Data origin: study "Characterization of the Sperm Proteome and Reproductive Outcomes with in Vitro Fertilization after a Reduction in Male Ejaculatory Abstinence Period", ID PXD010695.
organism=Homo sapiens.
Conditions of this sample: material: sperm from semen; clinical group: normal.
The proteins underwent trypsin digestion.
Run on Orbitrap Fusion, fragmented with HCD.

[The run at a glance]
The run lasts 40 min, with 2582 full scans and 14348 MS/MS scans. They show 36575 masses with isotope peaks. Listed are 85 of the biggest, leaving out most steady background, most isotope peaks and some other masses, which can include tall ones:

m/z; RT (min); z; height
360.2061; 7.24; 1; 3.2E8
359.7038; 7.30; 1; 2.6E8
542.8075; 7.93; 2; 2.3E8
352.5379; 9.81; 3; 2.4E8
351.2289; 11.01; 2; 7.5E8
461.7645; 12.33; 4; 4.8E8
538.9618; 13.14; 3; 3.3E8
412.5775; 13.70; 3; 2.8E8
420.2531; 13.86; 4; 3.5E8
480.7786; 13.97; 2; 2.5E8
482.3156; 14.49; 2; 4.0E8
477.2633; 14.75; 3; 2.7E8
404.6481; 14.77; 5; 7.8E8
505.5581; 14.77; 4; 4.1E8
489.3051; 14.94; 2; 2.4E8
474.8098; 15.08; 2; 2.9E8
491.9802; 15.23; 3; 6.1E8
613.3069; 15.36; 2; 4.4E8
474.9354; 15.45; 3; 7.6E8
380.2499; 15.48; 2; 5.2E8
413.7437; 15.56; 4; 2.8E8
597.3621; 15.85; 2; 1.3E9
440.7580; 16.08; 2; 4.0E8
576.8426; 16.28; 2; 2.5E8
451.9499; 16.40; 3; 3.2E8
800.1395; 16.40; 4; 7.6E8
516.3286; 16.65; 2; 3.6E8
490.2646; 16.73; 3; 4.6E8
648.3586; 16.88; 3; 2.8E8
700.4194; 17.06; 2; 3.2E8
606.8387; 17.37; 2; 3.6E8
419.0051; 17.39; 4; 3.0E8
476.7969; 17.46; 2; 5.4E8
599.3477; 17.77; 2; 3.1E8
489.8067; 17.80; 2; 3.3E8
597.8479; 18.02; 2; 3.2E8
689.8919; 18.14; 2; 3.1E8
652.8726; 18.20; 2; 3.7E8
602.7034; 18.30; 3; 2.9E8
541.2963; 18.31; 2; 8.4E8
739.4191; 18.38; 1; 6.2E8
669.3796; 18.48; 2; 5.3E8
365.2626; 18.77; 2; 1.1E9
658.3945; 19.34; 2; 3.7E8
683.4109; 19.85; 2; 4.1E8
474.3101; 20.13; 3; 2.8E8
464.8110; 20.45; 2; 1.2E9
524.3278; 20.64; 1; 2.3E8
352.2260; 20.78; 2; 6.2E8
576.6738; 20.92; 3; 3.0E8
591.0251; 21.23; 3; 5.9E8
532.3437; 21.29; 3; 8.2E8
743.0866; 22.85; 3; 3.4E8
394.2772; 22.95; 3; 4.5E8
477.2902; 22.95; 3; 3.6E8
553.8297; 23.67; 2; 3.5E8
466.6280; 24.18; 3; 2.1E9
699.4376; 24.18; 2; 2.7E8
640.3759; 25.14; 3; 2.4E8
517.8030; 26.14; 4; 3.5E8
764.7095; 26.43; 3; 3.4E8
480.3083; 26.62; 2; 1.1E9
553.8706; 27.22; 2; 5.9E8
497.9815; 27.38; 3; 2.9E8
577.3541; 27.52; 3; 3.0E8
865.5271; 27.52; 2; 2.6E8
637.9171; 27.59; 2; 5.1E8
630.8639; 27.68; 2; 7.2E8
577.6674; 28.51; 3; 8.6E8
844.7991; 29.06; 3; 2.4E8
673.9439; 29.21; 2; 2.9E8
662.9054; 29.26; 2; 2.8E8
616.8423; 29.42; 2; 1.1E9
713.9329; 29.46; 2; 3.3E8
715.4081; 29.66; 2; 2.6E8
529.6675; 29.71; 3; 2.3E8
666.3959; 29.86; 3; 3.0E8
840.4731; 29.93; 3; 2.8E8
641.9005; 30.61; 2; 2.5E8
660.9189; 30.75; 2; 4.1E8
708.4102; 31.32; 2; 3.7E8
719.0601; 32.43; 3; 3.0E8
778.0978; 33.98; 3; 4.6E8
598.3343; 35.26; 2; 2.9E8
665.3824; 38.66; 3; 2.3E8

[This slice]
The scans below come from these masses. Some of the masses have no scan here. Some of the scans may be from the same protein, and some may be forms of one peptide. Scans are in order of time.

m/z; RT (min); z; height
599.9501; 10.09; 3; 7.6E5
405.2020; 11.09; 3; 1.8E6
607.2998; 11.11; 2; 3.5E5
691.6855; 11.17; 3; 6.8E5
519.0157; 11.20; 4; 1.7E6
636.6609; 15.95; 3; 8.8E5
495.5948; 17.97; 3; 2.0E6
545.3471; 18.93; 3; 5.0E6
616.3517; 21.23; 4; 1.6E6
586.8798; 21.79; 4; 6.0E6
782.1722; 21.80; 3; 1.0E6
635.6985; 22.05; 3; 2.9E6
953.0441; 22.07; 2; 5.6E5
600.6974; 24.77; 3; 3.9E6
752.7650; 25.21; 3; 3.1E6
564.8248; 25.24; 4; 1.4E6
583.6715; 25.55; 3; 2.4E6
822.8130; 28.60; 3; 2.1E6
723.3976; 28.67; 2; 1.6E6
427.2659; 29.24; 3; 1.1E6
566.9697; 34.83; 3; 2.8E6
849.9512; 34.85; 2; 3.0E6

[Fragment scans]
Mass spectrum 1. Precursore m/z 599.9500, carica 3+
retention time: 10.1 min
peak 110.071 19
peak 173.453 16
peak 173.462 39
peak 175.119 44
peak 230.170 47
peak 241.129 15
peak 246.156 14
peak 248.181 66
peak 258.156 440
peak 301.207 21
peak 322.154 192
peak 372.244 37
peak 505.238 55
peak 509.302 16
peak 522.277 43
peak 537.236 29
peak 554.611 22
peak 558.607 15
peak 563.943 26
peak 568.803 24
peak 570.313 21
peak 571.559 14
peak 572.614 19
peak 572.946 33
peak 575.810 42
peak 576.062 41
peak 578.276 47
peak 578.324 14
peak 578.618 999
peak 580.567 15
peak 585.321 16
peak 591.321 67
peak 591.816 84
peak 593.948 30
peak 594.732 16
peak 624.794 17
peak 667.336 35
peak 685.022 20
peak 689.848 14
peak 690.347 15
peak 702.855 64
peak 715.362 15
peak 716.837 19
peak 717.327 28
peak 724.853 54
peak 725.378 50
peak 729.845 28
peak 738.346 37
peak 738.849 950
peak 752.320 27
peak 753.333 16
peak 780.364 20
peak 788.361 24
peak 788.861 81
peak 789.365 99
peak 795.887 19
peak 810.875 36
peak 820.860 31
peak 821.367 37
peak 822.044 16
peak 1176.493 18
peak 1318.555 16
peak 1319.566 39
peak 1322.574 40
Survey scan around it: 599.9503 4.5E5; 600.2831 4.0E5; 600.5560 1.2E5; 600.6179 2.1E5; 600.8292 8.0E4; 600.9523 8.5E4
Potential peptides: unassigned

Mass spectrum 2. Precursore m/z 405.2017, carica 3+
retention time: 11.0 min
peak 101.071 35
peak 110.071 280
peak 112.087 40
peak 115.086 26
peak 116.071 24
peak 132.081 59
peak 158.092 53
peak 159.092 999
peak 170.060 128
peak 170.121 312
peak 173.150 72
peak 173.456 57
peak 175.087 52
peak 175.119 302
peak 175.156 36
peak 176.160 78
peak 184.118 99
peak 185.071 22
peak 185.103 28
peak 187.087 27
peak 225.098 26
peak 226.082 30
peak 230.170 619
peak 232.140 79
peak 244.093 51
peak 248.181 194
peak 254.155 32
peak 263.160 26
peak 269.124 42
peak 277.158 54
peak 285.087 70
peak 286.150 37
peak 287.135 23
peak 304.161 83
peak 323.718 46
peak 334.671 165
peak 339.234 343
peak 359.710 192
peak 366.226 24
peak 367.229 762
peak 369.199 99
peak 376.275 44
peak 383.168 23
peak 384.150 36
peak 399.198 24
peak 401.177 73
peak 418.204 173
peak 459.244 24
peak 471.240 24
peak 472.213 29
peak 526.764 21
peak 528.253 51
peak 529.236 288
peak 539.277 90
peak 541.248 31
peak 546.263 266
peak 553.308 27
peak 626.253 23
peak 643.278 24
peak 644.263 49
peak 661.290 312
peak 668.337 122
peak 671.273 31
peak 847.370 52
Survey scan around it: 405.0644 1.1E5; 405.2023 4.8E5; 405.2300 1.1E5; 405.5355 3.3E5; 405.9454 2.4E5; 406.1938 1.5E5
Potential peptides:
- (tmt)-HWDQNER (confidence 99%)
Protein: Amino acid transporter heavy chain SLC3A2 (SLC3A2, P08195)
Peak labels:
- 101.071: imm(Q)
- 110.071: imm(H)
- 112.087: imm(R-17)
- 158.092: y1-17
- 159.092: imm(W)
- 175.119: y1
- 184.118: b1^2+
- 230.170: whole tag
- 244.093: int DQ
- 277.158: b2^2+
- 286.150: y2-18
- 287.135: y2-17
- 304.161: y2
- 334.671: b3^2+
- 339.234: a1
- 367.229: b1
- 399.198: parent-18^3+
- 401.177: y3-17
- 418.204: y3
- 528.253: y4-18
- 529.236: y4-17
- 546.263: y4
- 553.308: b2
- 643.278: y5-18
- 644.263: y5-17
- 661.290: y5
- 668.337: b3
- 847.370: y6

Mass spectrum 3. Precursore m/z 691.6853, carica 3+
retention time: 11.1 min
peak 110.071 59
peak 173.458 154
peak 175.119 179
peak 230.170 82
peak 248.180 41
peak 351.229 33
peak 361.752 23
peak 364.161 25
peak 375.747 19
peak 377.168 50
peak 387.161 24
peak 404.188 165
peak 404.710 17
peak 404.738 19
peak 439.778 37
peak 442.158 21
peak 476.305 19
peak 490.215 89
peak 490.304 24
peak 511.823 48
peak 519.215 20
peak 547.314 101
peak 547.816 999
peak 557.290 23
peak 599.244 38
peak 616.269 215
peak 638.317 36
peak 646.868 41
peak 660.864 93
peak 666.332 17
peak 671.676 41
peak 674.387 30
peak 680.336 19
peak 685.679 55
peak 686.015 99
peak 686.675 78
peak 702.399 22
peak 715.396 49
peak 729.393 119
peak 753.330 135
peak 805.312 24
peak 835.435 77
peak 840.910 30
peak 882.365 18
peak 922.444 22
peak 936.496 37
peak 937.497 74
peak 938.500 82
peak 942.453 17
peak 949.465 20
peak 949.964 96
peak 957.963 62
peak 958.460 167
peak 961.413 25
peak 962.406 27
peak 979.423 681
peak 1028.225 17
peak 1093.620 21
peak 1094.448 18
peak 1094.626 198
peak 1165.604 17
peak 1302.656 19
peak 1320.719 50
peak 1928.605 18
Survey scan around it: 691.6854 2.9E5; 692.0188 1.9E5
Potential peptides:
- (tmt)-YK(tmt)QTDPEHPDNDR (confidence 99%)
Protein: Transketolase-like protein 2 (TKTL2, Q9H0I9)
Peak labels:
- 110.071: imm(H)
- 175.119: y1
- 230.170: whole tag
- 364.161: int PEH
- 375.747: b2^2+
- 377.168: y6^2+
- 387.161: y3-17
- 404.188: y3
- 439.778: b3^2+
- 442.158: int PDND
- 490.215: y8^2+
- 490.304: b4^2+
- 519.215: y4
- 547.816: b5^2+
- 599.244: y5-17
- 616.269: y5
- 660.864: b7^2+
- 685.679: parent-18^3+
- 686.015: parent-17^3+
- 702.399: int K(tmt)QTD
- 729.393: b8^2+
- 753.330: y6
- 835.435: b10^2+
- 840.910: y12^2+
- 882.365: y7
- 949.964: b12^2+
- 961.413: y8-18
- 979.423: y8
- 1094.448: y9
- 1094.626: b5
- 1320.719: b7

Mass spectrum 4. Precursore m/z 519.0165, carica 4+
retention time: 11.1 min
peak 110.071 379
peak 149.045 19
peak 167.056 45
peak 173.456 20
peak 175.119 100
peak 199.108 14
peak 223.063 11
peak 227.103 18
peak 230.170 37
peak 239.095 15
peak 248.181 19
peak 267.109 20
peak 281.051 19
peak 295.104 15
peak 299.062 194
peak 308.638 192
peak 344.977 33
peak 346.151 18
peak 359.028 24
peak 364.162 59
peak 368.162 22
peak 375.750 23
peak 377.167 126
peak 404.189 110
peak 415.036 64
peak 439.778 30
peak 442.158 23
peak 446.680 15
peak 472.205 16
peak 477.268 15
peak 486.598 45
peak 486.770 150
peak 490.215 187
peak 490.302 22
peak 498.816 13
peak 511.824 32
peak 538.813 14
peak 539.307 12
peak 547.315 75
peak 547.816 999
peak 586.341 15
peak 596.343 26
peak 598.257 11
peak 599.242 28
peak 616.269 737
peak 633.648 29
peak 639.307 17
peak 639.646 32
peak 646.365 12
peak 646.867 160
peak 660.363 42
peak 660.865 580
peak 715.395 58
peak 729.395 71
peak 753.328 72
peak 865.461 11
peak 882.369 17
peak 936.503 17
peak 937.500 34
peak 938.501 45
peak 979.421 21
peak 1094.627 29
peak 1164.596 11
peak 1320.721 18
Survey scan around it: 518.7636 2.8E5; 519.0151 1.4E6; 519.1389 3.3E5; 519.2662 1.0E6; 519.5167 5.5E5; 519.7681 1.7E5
The same neutral mass as scan 3, in a different charge state and at about the same time. The peaks in common include scan 3's y1, y3, y5, y6, y6^2+, y7, y8 and y8^2+.
Potential peptides:
- (tmt)-YK(tmt)QTDPEHPDNDR (confidence 99%)
Protein: Transketolase-like protein 2 (TKTL2, Q9H0I9)
Peak labels:
- 110.071: imm(H)
- 175.119: y1
- 199.108: int PE-28
- 227.103: int PE
- 230.170: whole tag
- 267.109: int EH
- 308.638: y5^2+
- 346.151: int PEH-18
- 364.162: int PEH
- 368.162: y6-18^2+
- 375.750: b2^2+
- 377.167: y6^2+
- 404.189: y3
- 439.778: b3^2+
- 442.158: int PDND
- 486.598: b8^3+
- 490.215: y8^2+
- 490.302: b4^2+
- 538.813: b5-18^2+
- 539.307: b5-17^2+
- 547.816: b5^2+
- 596.343: b6^2+
- 598.257: y10^2+
- 599.242: y5-17
- 616.269: y5
- 633.648: b12^3+
- 660.865: b7^2+
- 729.395: b8^2+
- 753.328: y6
- 882.369: y7
- 979.421: y8
- 1094.627: b5
- 1320.721: b7

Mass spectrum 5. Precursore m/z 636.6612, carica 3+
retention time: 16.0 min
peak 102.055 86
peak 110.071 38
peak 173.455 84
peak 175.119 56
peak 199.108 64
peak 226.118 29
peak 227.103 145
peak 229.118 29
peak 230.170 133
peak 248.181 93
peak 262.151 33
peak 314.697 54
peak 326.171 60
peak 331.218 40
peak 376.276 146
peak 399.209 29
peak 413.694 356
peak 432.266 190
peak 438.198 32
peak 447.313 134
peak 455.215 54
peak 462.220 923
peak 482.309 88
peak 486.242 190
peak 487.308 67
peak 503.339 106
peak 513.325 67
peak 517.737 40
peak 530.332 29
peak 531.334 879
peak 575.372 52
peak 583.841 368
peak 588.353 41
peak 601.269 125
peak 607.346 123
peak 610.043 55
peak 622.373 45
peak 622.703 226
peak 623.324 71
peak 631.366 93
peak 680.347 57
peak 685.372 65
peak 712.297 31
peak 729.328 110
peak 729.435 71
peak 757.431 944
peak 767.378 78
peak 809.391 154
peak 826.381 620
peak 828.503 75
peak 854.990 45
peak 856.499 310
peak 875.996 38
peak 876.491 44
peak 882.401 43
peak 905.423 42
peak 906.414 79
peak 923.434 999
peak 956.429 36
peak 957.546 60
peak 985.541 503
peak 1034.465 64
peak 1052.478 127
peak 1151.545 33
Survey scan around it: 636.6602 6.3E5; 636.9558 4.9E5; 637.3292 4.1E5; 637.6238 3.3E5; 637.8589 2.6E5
Potential peptides:
- (tmt)-TTVPEVEPPQDSHSR (confidence 99%)
Protein: Peripherin (PRPH, P41219)
Peak labels:
- 102.055: imm(E)
- 110.071: imm(H)
- 175.119: y1
- 199.108: int PE-28
- 226.118: int PQ
- 227.103: int PE
- 229.118: int EV
- 230.170: whole tag
- 262.151: y2
- 326.171: int VPE
- 331.218: b1
- 399.209: y3
- 413.694: y7^2+
- 432.266: b2
- 438.198: int PPQD
- 455.215: int PEVE
- 462.220: y8^2+
- 486.242: y4
- 503.339: a3
- 513.325: b3-18
- 517.737: y9-18^2+
- 531.334: b3
- 601.269: y5
- 712.297: y6-17
- 729.328: y6
- 729.435: a5
- 757.431: b5
- 826.381: y7
- 828.503: a6
- 856.499: b6
- 905.423: y8-18
- 906.414: y8-17
- 923.434: y8
- 957.546: a7
- 985.541: b7
- 1034.465: y9-18
- 1052.478: y9
- 1151.545: y10
Looks chimeric with: (tmt)-ETYGEM(ox)ADC(cam)C(cam)AK(tmt)/3 at m/z 636.96, with y1 376.276, y2 447.313, y3 607.346, b3 623.324, b4 680.347, y4 767.378, b5 809.391, y5 882.401, b6 956.429

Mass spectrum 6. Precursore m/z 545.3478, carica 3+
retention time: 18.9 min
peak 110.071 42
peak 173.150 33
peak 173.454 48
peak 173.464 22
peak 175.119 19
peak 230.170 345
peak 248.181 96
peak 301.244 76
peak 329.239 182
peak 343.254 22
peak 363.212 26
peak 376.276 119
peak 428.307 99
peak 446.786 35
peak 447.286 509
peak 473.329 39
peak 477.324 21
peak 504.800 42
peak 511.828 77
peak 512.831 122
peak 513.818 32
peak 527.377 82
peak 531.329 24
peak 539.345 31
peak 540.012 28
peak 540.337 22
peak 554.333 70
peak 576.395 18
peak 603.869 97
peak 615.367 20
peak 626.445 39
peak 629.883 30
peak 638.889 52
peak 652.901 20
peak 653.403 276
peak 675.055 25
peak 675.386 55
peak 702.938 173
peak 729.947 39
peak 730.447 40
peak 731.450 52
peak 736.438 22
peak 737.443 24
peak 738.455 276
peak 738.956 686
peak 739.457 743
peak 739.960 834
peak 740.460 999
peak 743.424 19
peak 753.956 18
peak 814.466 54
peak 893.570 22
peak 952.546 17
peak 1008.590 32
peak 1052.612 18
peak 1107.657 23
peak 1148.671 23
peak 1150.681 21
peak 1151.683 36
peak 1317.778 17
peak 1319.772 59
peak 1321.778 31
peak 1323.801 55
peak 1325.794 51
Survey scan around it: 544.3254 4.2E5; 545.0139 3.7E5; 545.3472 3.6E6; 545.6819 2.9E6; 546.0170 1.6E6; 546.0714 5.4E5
Potential peptides:
- (tmt)-VVVVDC(cam)K(tmt)K(tmt) (confidence 99%)
Protein: Mitochondrial import inner membrane translocase subunit TIM50 (TIMM50, Q3ZCQ8)
Peak labels:
- 230.170: whole tag
- 301.244: a1
- 329.239: b1
- 376.276: y1
- 428.307: b2
- 447.286: y3^2+
- 504.800: y4^2+
- 527.377: b3
- 539.345: parent-18^3+
- 554.333: y5^2+
- 603.869: y6^2+
- 626.445: b4
- 629.883: b7^2+
- 653.403: y7^2+
- 893.570: y3
- 1008.590: y4
- 1107.657: y5

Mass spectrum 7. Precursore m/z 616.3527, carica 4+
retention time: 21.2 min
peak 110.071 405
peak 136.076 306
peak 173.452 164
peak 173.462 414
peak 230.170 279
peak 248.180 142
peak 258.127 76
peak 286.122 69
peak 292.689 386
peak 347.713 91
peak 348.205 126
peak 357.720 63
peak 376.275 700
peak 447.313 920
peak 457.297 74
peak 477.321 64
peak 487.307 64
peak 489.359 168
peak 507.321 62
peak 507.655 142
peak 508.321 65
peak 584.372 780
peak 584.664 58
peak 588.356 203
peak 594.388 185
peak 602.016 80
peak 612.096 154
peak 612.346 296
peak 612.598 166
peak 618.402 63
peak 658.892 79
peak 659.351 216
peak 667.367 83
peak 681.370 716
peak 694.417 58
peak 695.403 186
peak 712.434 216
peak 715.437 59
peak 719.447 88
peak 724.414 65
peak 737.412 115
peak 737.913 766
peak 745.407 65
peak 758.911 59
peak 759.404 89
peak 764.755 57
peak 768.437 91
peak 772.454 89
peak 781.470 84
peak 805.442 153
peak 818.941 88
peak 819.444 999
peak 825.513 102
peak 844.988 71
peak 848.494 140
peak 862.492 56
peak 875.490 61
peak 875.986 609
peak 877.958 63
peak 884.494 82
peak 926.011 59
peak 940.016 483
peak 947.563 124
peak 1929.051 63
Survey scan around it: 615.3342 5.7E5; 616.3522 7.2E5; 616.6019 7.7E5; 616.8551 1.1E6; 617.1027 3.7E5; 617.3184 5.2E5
Potential peptides:
- (tmt)-NLSDSEK(tmt)ELYIQHAK(tmt) (confidence 99%)
Protein: Transcription factor A, mitochondrial (TFAM, Q00059)
Peak labels:
- 110.071: imm(H)
- 136.076: imm(Y)
- 230.170: whole tag
- 292.689: y3^2+
- 348.205: y4-17^2+
- 376.275: y1
- 447.313: y2
- 457.297: b2
- 487.307: int EK(tmt)
- 584.372: y3
- 602.016: y11^3+
- 612.096: parent-17^4+
- 612.346: parent-17^4+ isotope
- 612.598: parent-17^4+ 2nd isotope
- 659.351: b4
- 681.370: b8^2+
- 694.417: y4-18
- 695.403: y4-17
- 712.434: y4
- 737.913: b9^2+
- 819.444: b10^2+
- 825.513: y5
- 875.986: b11^2+
- 940.016: b12^2+

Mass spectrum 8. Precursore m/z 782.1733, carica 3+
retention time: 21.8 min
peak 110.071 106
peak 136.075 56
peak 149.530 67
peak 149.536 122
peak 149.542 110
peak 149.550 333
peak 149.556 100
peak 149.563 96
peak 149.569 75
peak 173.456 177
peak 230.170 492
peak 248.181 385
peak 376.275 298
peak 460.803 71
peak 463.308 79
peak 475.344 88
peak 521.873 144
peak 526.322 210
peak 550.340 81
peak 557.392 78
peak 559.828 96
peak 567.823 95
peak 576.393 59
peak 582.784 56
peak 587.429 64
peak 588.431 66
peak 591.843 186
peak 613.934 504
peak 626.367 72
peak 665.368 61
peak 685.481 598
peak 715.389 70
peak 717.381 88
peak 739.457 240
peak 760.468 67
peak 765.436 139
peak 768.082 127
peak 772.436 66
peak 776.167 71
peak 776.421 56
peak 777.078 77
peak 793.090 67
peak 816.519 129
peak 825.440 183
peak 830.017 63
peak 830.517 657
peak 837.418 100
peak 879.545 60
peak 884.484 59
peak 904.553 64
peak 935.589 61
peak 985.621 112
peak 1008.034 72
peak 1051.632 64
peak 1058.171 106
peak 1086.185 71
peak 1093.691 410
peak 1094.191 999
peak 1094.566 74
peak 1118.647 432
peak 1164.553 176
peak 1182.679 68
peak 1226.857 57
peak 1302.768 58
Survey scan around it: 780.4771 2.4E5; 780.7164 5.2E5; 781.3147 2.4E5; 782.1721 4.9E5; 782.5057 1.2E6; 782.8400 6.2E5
Potential peptides:
- (tmt)-K(tmt)TSEVDLAK(tmt)PLVK(tmt) (confidence 99%)
Protein: Programmed cell death 6-interacting protein (PDCD6IP, Q8WUM4)
Peak labels:
- 230.170: whole tag
- 376.275: y1
- 475.344: y2
- 521.873: y5^2+
- 557.392: y6^2+
- 559.828: b6^2+
- 587.429: b1
- 588.431: y3
- 613.934: y7^2+
- 685.481: y4
- 776.167: parent-18^3+
- 830.517: b9^2+
- 879.545: y12^2+
- 904.553: b4
- 935.589: b11^2+
- 1118.647: b6
- 1226.857: y7
- 1302.768: b8
Looks chimeric with: (tmt)-K(tmt)AVYMMPTEGDDSSK(tmt)/3 at m/z 782.75, with y2 463.308, y3 550.340, y4 665.368, y6 837.418, b5 1051.632, y9 1164.553, b6 1182.679

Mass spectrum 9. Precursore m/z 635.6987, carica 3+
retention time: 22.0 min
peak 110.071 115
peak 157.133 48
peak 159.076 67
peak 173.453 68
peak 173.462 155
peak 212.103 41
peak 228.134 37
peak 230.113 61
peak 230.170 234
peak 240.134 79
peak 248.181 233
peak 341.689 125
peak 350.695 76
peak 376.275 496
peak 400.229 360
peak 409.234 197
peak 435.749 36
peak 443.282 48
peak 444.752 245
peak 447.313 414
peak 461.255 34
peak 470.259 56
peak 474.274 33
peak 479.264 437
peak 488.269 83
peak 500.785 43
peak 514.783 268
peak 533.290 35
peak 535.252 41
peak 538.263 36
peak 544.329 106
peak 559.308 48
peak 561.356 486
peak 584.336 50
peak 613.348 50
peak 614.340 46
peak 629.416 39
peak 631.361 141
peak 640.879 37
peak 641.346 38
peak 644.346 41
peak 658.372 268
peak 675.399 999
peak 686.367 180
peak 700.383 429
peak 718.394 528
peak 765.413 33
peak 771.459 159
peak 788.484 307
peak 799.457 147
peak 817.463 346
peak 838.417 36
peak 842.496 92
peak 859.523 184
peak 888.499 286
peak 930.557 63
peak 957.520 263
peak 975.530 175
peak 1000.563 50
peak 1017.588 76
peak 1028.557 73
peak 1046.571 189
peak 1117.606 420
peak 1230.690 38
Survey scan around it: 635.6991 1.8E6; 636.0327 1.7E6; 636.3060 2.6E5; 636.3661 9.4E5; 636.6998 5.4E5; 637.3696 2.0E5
Potential peptides:
- (tmt)-VNTSSVASAAINNAK(tmt) (confidence 99%)
Protein: Sperm-associated antigen 17 (SPAG17, Q6Q759)
Peak labels:
- 159.076: int AS
- 212.103: int ASA-18
- 228.134: int IN
- 230.113: int ASA
- 230.170: whole tag
- 376.275: y1
- 443.282: b2
- 447.313: y2
- 500.785: y8-17^2+
- 544.329: b3
- 561.356: y3
- 613.348: b4-18
- 614.340: b4-17
- 631.361: b4
- 658.372: y4-17
- 675.399: y4
- 700.383: b5-18
- 718.394: b5
- 771.459: y5-17
- 788.484: y5
- 799.457: b6-18
- 817.463: b6
- 842.496: y6-17
- 859.523: y6
- 888.499: b7
- 930.557: y7
- 957.520: b8-18
- 975.530: b8
- 1000.563: y8-17
- 1017.588: y8
- 1028.557: b9-18
- 1046.571: b9
- 1117.606: b10
- 1230.690: b11

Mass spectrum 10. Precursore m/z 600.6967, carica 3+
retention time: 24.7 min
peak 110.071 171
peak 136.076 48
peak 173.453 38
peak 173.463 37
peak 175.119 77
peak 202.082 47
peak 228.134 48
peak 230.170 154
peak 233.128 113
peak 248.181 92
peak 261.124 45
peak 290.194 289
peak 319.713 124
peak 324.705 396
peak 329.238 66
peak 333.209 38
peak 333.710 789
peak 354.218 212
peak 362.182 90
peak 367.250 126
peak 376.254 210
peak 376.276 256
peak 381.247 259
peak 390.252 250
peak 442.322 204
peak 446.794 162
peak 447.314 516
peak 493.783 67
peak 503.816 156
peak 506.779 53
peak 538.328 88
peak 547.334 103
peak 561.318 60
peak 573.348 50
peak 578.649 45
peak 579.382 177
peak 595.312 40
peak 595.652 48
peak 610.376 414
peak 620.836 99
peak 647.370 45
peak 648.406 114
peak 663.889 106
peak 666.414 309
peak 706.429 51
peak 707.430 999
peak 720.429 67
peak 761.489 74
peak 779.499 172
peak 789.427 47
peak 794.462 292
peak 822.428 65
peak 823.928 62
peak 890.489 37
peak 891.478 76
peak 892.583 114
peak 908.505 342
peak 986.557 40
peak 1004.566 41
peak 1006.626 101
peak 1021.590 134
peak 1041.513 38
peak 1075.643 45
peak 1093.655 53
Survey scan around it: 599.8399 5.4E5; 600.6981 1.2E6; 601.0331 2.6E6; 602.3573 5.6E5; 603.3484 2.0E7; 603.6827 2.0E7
Potential peptides:
- (tmt)-VIHSILNSPYAK(tmt) (confidence 99%)
Protein: Tubulin gamma-2 chain (TUBG2, Q9NRH3) (or a close relative)
Peak labels:
- 110.071: imm(H)
- 136.076: imm(Y)
- 202.082: int NS
- 228.134: int LN
- 230.170: whole tag
- 233.128: int PY-28
- 261.124: int PY
- 290.194: b3^2+
- 324.705: b4-18^2+
- 329.238: b1
- 333.710: b4^2+
- 354.218: y4^2+
- 376.276: y1
- 381.247: b5-18^2+
- 390.252: b5^2+
- 442.322: b2
- 446.794: b6^2+
- 447.314: y2
- 503.816: b7^2+
- 538.328: b8-18^2+
- 547.334: b8^2+
- 579.382: b3
- 610.376: y3
- 648.406: b4-18
- 666.414: b4
- 707.430: y4
- 761.489: b5-18
- 779.499: b5
- 794.462: y5
- 890.489: y6-18
- 891.478: y6-17
- 892.583: b6
- 908.505: y6
- 1004.566: y7-17
- 1006.626: b7
- 1021.590: y7
- 1075.643: b8-18
- 1093.655: b8

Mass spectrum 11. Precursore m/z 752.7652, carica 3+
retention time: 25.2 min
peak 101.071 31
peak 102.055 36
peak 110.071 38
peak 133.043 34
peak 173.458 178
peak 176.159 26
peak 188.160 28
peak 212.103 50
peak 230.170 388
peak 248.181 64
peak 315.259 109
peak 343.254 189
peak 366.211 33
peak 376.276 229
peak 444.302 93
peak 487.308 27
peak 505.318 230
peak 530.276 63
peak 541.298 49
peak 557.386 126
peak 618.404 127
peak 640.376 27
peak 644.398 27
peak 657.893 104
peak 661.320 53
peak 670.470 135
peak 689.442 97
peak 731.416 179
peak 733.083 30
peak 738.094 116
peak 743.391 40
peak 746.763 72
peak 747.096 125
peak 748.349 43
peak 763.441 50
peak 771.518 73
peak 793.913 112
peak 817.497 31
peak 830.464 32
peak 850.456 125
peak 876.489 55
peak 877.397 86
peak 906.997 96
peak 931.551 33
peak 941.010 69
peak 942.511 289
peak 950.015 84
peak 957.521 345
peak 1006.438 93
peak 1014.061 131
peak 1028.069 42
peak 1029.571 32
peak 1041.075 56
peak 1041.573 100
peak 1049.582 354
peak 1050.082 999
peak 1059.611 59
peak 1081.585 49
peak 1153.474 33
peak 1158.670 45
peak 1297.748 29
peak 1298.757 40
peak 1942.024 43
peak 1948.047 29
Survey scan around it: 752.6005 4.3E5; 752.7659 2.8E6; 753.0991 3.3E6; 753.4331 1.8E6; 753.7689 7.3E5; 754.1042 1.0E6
Potential peptides:
- (tmt)-LTLLTC(cam)QVRPNPEEK(tmt) (confidence 99%)
Protein: Arf-GAP with SH3 domain, ANK repeat and PH domain-containing protein 3 (ASAP3, Q8TDY4)
Peak labels:
- 101.071: imm(Q)
- 102.055: imm(E)
- 133.043: imm(C(cam))
- 212.103: int PN
- 230.170: whole tag
- 315.259: a1
- 343.254: b1
- 366.211: y4^2+
- 376.276: y1
- 444.302: b2
- 487.308: y2-18
- 505.318: y2
- 541.298: y7-17^2+
- 557.386: b3
- 657.893: b9^2+
- 670.470: b4
- 731.416: y4
- 743.391: y10^2+
- 746.763: parent-18^3+
- 747.096: parent-17^3+
- 763.441: b11^2+
- 771.518: b5
- 793.913: y11^2+
- 850.456: y12^2+
- 876.489: b13^2+
- 906.997: y13^2+
- 931.551: b6
- 941.010: b14^2+
- 942.511: y6
- 957.521: y14^2+
- 1059.611: b7
- 1081.585: y7-17
- 1158.670: b8
- 1297.748: b9-17
- 1298.757: b9-17 isotope

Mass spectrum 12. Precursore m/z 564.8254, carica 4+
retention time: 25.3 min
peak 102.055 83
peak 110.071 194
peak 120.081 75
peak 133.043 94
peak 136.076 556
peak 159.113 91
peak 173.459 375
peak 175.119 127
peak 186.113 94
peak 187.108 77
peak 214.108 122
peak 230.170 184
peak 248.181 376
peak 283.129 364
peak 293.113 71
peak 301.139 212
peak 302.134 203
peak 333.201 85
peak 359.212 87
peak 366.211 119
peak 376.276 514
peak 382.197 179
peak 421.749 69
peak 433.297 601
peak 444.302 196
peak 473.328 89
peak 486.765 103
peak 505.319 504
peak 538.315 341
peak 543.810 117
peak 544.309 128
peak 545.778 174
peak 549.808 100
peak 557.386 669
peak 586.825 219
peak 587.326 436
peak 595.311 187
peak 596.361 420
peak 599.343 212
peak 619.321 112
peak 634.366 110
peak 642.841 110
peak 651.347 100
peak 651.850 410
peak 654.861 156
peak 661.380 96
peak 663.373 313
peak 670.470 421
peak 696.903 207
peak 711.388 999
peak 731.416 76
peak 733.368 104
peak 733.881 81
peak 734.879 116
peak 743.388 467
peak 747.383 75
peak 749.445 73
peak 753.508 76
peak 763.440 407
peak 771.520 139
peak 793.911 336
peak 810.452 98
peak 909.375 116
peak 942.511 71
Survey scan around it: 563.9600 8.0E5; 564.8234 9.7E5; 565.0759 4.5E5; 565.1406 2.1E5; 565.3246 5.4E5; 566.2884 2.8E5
Same neutral mass as scan 11, at another charge and at about the same time. The peaks in common include scan 11's b11^2+, y1, y2, y4, y4^2+, y6, y10^2+ and y11^2+.
Potential peptides:
- (tmt)-LTLLTC(cam)QVRPNPEEK(tmt) (confidence 99%)
Protein: Arf-GAP with SH3 domain, ANK repeat and PH domain-containing protein 3 (ASAP3, Q8TDY4)
Peak labels:
- 102.055: imm(E)
- 133.043: imm(C(cam))
- 230.170: whole tag
- 366.211: y4^2+
- 376.276: y1
- 444.302: b2
- 505.319: y2
- 549.808: y7^2+
- 557.386: b3
- 599.343: y8^2+
- 634.366: y3
- 654.861: y9-17^2+
- 663.373: y9^2+
- 670.470: b4
- 731.416: y4
- 734.879: y10-17^2+
- 743.388: y10^2+
- 753.508: b5-18
- 763.440: b11^2+
- 771.520: b5
- 793.911: y11^2+
- 942.511: y6

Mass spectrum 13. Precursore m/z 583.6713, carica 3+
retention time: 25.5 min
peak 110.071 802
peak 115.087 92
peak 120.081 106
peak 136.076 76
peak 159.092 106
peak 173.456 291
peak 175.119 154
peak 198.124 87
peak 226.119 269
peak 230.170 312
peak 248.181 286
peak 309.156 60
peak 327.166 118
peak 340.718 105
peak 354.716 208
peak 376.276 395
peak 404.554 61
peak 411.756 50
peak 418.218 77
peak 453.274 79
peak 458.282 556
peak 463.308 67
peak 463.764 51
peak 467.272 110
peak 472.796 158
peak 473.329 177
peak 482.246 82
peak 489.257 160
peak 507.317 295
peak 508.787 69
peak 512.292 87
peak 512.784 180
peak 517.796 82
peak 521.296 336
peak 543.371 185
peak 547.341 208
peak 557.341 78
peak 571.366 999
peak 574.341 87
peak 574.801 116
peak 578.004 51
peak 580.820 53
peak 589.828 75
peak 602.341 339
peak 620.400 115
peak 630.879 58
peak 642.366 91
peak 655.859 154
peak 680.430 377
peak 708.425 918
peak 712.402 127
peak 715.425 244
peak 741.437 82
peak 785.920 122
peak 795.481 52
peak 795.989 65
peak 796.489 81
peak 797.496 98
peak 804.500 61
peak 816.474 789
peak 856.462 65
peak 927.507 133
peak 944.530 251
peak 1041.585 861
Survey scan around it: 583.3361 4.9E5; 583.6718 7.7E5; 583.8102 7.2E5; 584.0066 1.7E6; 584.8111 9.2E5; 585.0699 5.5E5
Potential peptides:
- (tmt)-K(succ)IHPQTIIAGWR (confidence 90%)
Protein: T-complex protein 1 subunit beta (CCT2, P78371)
Peak labels:
- 110.071: imm(H)
- 159.092: imm(W)
- 175.119: y1
- 198.124: int PQ-28
- 226.119: int PQ
- 230.170: whole tag
- 309.156: int PQT-18
- 327.166: int PQT
- 354.716: b3^2+
- 418.218: y3
- 458.282: b1
- 463.764: y8-18^2+
- 467.272: b5^2+
- 489.257: y4
- 508.787: b6-18^2+
- 512.292: y9-18^2+
- 512.784: y9-17^2+
- 517.796: b6^2+
- 521.296: y9^2+
- 543.371: a2
- 571.366: b2
- 574.341: b7^2+
- 580.820: y10-18^2+
- 589.828: y10^2+
- 602.341: y5
- 630.879: b8^2+
- 680.430: a3
- 708.425: b3
- 715.425: y6
- 816.474: y7
- 927.507: y8-17
- 944.530: y8
- 1041.585: y9

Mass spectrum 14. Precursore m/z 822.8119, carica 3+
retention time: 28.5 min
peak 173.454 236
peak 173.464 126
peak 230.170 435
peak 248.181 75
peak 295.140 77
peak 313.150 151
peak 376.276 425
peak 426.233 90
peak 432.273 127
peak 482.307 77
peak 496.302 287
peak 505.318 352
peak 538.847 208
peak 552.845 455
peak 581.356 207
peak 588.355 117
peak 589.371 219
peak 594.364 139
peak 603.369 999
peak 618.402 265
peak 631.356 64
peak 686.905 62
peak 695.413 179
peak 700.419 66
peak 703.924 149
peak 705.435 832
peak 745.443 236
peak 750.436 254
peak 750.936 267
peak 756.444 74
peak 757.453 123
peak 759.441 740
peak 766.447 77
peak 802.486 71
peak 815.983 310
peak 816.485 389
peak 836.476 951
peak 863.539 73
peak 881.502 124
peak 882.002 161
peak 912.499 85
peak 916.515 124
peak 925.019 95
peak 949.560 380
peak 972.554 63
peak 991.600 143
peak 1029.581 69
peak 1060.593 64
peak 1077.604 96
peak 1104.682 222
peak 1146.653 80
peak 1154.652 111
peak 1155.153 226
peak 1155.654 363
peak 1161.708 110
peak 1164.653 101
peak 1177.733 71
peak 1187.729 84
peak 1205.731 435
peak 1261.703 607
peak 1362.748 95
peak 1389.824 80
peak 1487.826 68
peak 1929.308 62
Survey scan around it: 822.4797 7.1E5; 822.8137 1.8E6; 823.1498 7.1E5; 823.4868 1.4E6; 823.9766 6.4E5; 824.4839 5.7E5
Potential peptides:
- (tmt)-FK(tmt)EQLTPSQIMSLEK(tmt) (confidence 99%)
Protein: Transcription factor A, mitochondrial (TFAM, Q00059)
Peak labels:
- 230.170: whole tag
- 295.140: int PSQ-18
- 313.150: int PSQ
- 376.276: y1
- 426.233: int PSQI
- 432.273: b3^2+
- 496.302: b4^2+
- 505.318: y2
- 552.845: b5^2+
- 594.364: b6-18^2+
- 603.369: b6^2+
- 618.402: y3
- 631.356: y9^2+
- 686.905: b8-17^2+
- 695.413: b8^2+
- 705.435: y4
- 750.436: b9-18^2+
- 750.936: b9-18^2+ isotope
- 759.441: b9^2+
- 815.983: b10^2+
- 816.485: b10^2+ isotope
- 836.476: y5
- 863.539: b3
- 881.502: b11^2+
- 882.002: b11^2+ isotope
- 925.019: b12^2+
- 949.560: y6
- 972.554: b13-18^2+
- 991.600: b4
- 1060.593: y7-17
- 1104.682: b5
- 1164.653: y8
- 1177.733: a6
- 1187.729: b6-18
- 1205.731: b6
- 1261.703: y9
- 1362.748: y10
- 1389.824: b8

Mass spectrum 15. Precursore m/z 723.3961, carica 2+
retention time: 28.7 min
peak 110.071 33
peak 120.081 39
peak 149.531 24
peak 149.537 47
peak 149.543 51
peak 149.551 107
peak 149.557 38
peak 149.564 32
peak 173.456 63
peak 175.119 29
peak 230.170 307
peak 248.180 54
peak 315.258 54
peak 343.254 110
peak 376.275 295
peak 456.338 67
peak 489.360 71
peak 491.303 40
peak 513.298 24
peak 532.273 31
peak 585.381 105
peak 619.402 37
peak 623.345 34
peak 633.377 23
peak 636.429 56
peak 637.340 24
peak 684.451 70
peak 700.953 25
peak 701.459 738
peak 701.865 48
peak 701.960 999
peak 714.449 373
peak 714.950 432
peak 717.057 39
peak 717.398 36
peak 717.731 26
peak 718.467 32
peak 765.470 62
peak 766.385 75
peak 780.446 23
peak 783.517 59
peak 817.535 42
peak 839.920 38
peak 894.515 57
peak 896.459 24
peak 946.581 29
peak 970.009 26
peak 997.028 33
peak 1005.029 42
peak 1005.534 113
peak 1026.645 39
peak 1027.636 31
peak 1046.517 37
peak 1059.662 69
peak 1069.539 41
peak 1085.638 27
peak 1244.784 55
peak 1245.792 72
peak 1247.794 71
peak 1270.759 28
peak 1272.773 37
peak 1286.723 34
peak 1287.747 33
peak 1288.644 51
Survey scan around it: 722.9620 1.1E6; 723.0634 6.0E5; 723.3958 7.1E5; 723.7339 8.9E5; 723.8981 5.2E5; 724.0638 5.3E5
Potential peptides:
- (tmt)-FSAMFQEK(tmt) (confidence 90%)
Protein: Apoptosis-stimulating of p53 protein 1 (PPP1R13B, Q96KQ4)
Peak labels:
- 120.081: imm(F)
- 230.170: whole tag
- 376.275: y1
- 633.377: y3
- 780.446: y4
- 1069.539: y7

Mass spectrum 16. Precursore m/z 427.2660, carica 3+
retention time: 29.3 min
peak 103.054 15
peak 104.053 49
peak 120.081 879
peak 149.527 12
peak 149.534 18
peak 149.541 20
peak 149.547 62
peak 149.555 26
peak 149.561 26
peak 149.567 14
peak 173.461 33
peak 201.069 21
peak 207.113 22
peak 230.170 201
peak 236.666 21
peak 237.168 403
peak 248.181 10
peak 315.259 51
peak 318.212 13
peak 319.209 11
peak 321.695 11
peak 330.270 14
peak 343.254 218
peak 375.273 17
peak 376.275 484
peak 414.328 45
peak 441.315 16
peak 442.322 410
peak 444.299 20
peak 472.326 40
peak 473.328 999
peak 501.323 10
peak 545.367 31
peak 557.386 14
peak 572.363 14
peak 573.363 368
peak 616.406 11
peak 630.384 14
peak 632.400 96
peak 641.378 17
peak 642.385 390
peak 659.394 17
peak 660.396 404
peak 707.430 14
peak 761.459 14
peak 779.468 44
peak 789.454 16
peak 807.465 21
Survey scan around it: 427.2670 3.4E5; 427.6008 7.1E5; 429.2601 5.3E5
Potential peptides:
- (tmt)-LVMSFPK(tmt) (confidence 99%)
Protein: Sperm-associated antigen 17 (SPAG17, Q6Q759)
Peak labels:
- 104.053: imm(M)
- 120.081: imm(F)
- 230.170: whole tag
- 237.168: y2^2+
- 315.259: a1
- 343.254: b1
- 376.275: y1
- 414.328: a2
- 442.322: b2
- 473.328: y2
- 545.367: a3
- 573.363: b3
- 632.400: a4
- 642.385: b4-18
- 660.396: b4
- 707.430: y4
- 779.468: a5
- 789.454: b5-18
- 807.465: b5

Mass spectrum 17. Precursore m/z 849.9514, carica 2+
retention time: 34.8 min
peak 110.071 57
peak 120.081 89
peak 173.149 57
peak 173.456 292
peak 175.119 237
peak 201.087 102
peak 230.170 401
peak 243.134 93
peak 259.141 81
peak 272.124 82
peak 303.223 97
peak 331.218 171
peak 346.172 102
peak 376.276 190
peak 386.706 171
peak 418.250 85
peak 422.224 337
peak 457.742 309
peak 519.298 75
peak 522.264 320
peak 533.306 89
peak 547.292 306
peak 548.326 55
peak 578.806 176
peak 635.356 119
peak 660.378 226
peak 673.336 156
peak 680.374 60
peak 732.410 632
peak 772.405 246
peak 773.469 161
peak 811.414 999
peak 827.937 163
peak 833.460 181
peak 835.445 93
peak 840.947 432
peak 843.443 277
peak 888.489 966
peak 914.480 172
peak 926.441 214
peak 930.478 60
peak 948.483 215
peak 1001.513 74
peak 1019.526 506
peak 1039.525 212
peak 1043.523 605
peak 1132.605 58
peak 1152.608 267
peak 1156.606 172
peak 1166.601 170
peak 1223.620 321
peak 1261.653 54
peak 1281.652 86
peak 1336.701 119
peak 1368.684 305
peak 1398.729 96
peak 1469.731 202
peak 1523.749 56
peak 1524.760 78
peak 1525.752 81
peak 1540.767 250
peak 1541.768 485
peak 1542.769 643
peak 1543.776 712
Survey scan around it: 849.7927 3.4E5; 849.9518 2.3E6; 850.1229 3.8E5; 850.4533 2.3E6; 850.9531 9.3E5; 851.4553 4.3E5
Potential peptides:
- (tmt)-TSELLDMFGISTR (confidence 99%)
Protein: Transketolase-like protein 2 (TKTL2, Q9H0I9)
Peak labels:
- 120.081: imm(F)
- 175.119: y1
- 230.170: whole tag
- 243.134: int EL
- 259.141: y2-17
- 303.223: a1
- 331.218: b1
- 346.172: y3-17
- 418.250: b2
- 519.298: a3
- 533.306: y5
- 547.292: b3
- 660.378: b4
- 680.374: y6
- 811.414: y7
- 840.947: parent-18^2+
- 888.489: b6
- 926.441: y8
- 1001.513: b7-18
- 1019.526: b7
- 1039.525: y9
- 1152.608: y10
- 1166.601: b8
- 1223.620: b9
- 1281.652: y11
- 1336.701: b10
- 1368.684: y12

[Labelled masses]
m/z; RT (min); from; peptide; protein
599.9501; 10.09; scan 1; not assigned; -
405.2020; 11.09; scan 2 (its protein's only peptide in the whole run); (tmt)-HWDQNER; SLC3A2 (rests on one peptide)
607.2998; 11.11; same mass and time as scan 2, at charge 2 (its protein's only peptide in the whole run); (tmt)-HWDQNER; SLC3A2 (rests on one peptide)
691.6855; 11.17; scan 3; (tmt)-YK(tmt)QTDPEHPDNDR; TKTL2
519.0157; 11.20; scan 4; (tmt)-YK(tmt)QTDPEHPDNDR; TKTL2
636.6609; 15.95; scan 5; (tmt)-TTVPEVEPPQDSHSR; PRPH
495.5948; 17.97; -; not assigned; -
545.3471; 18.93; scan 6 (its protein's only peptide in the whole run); (tmt)-VVVVDC(cam)K(tmt)K(tmt); TIMM50 (rests on one peptide)
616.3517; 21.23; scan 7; (tmt)-NLSDSEK(tmt)ELYIQHAK(tmt); TFAM
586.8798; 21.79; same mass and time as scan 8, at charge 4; (tmt)-K(tmt)TSEVDLAK(tmt)PLVK(tmt); PDCD6IP
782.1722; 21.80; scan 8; (tmt)-K(tmt)TSEVDLAK(tmt)PLVK(tmt); PDCD6IP
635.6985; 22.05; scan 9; (tmt)-VNTSSVASAAINNAK(tmt); SPAG17
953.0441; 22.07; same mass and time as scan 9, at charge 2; (tmt)-VNTSSVASAAINNAK(tmt); SPAG17
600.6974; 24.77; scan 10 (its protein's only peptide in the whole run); (tmt)-VIHSILNSPYAK(tmt); TUBG2 (or a close relative) (rests on one peptide)
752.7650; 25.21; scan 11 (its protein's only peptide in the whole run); (tmt)-LTLLTC(cam)QVRPNPEEK(tmt); ASAP3 (rests on one peptide)
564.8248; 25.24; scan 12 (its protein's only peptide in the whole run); (tmt)-LTLLTC(cam)QVRPNPEEK(tmt); ASAP3 (rests on one peptide)
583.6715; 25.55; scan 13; (tmt)-K(succ)IHPQTIIAGWR; CCT2
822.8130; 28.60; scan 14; (tmt)-FK(tmt)EQLTPSQIMSLEK(tmt); TFAM
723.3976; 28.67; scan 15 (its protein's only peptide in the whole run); (tmt)-FSAMFQEK(tmt); PPP1R13B (rests on one peptide)
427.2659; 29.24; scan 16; (tmt)-LVMSFPK(tmt); SPAG17
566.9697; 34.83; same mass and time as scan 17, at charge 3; (tmt)-TSELLDMFGISTR; TKTL2
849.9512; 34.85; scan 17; (tmt)-TSELLDMFGISTR; TKTL2

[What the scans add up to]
- Scans 3, 4 and 17: 2 peptides of Transketolase-like protein 2 (TKTL2, Q9H0I9). These scans cover residues 59-71 and 602-614 of its 626 residues.
- Scans 7 and 14: 2 peptides of Transcription factor A, mitochondrial (TFAM, Q00059). These scans cover residues 117-131 and 191-205 of its 246 residues.
- Scans 9 and 16: 2 peptides of Sperm-associated antigen 17 (SPAG17, Q6Q759). These scans cover residues 1823-1829 and 2056-2070 of its 2223 residues.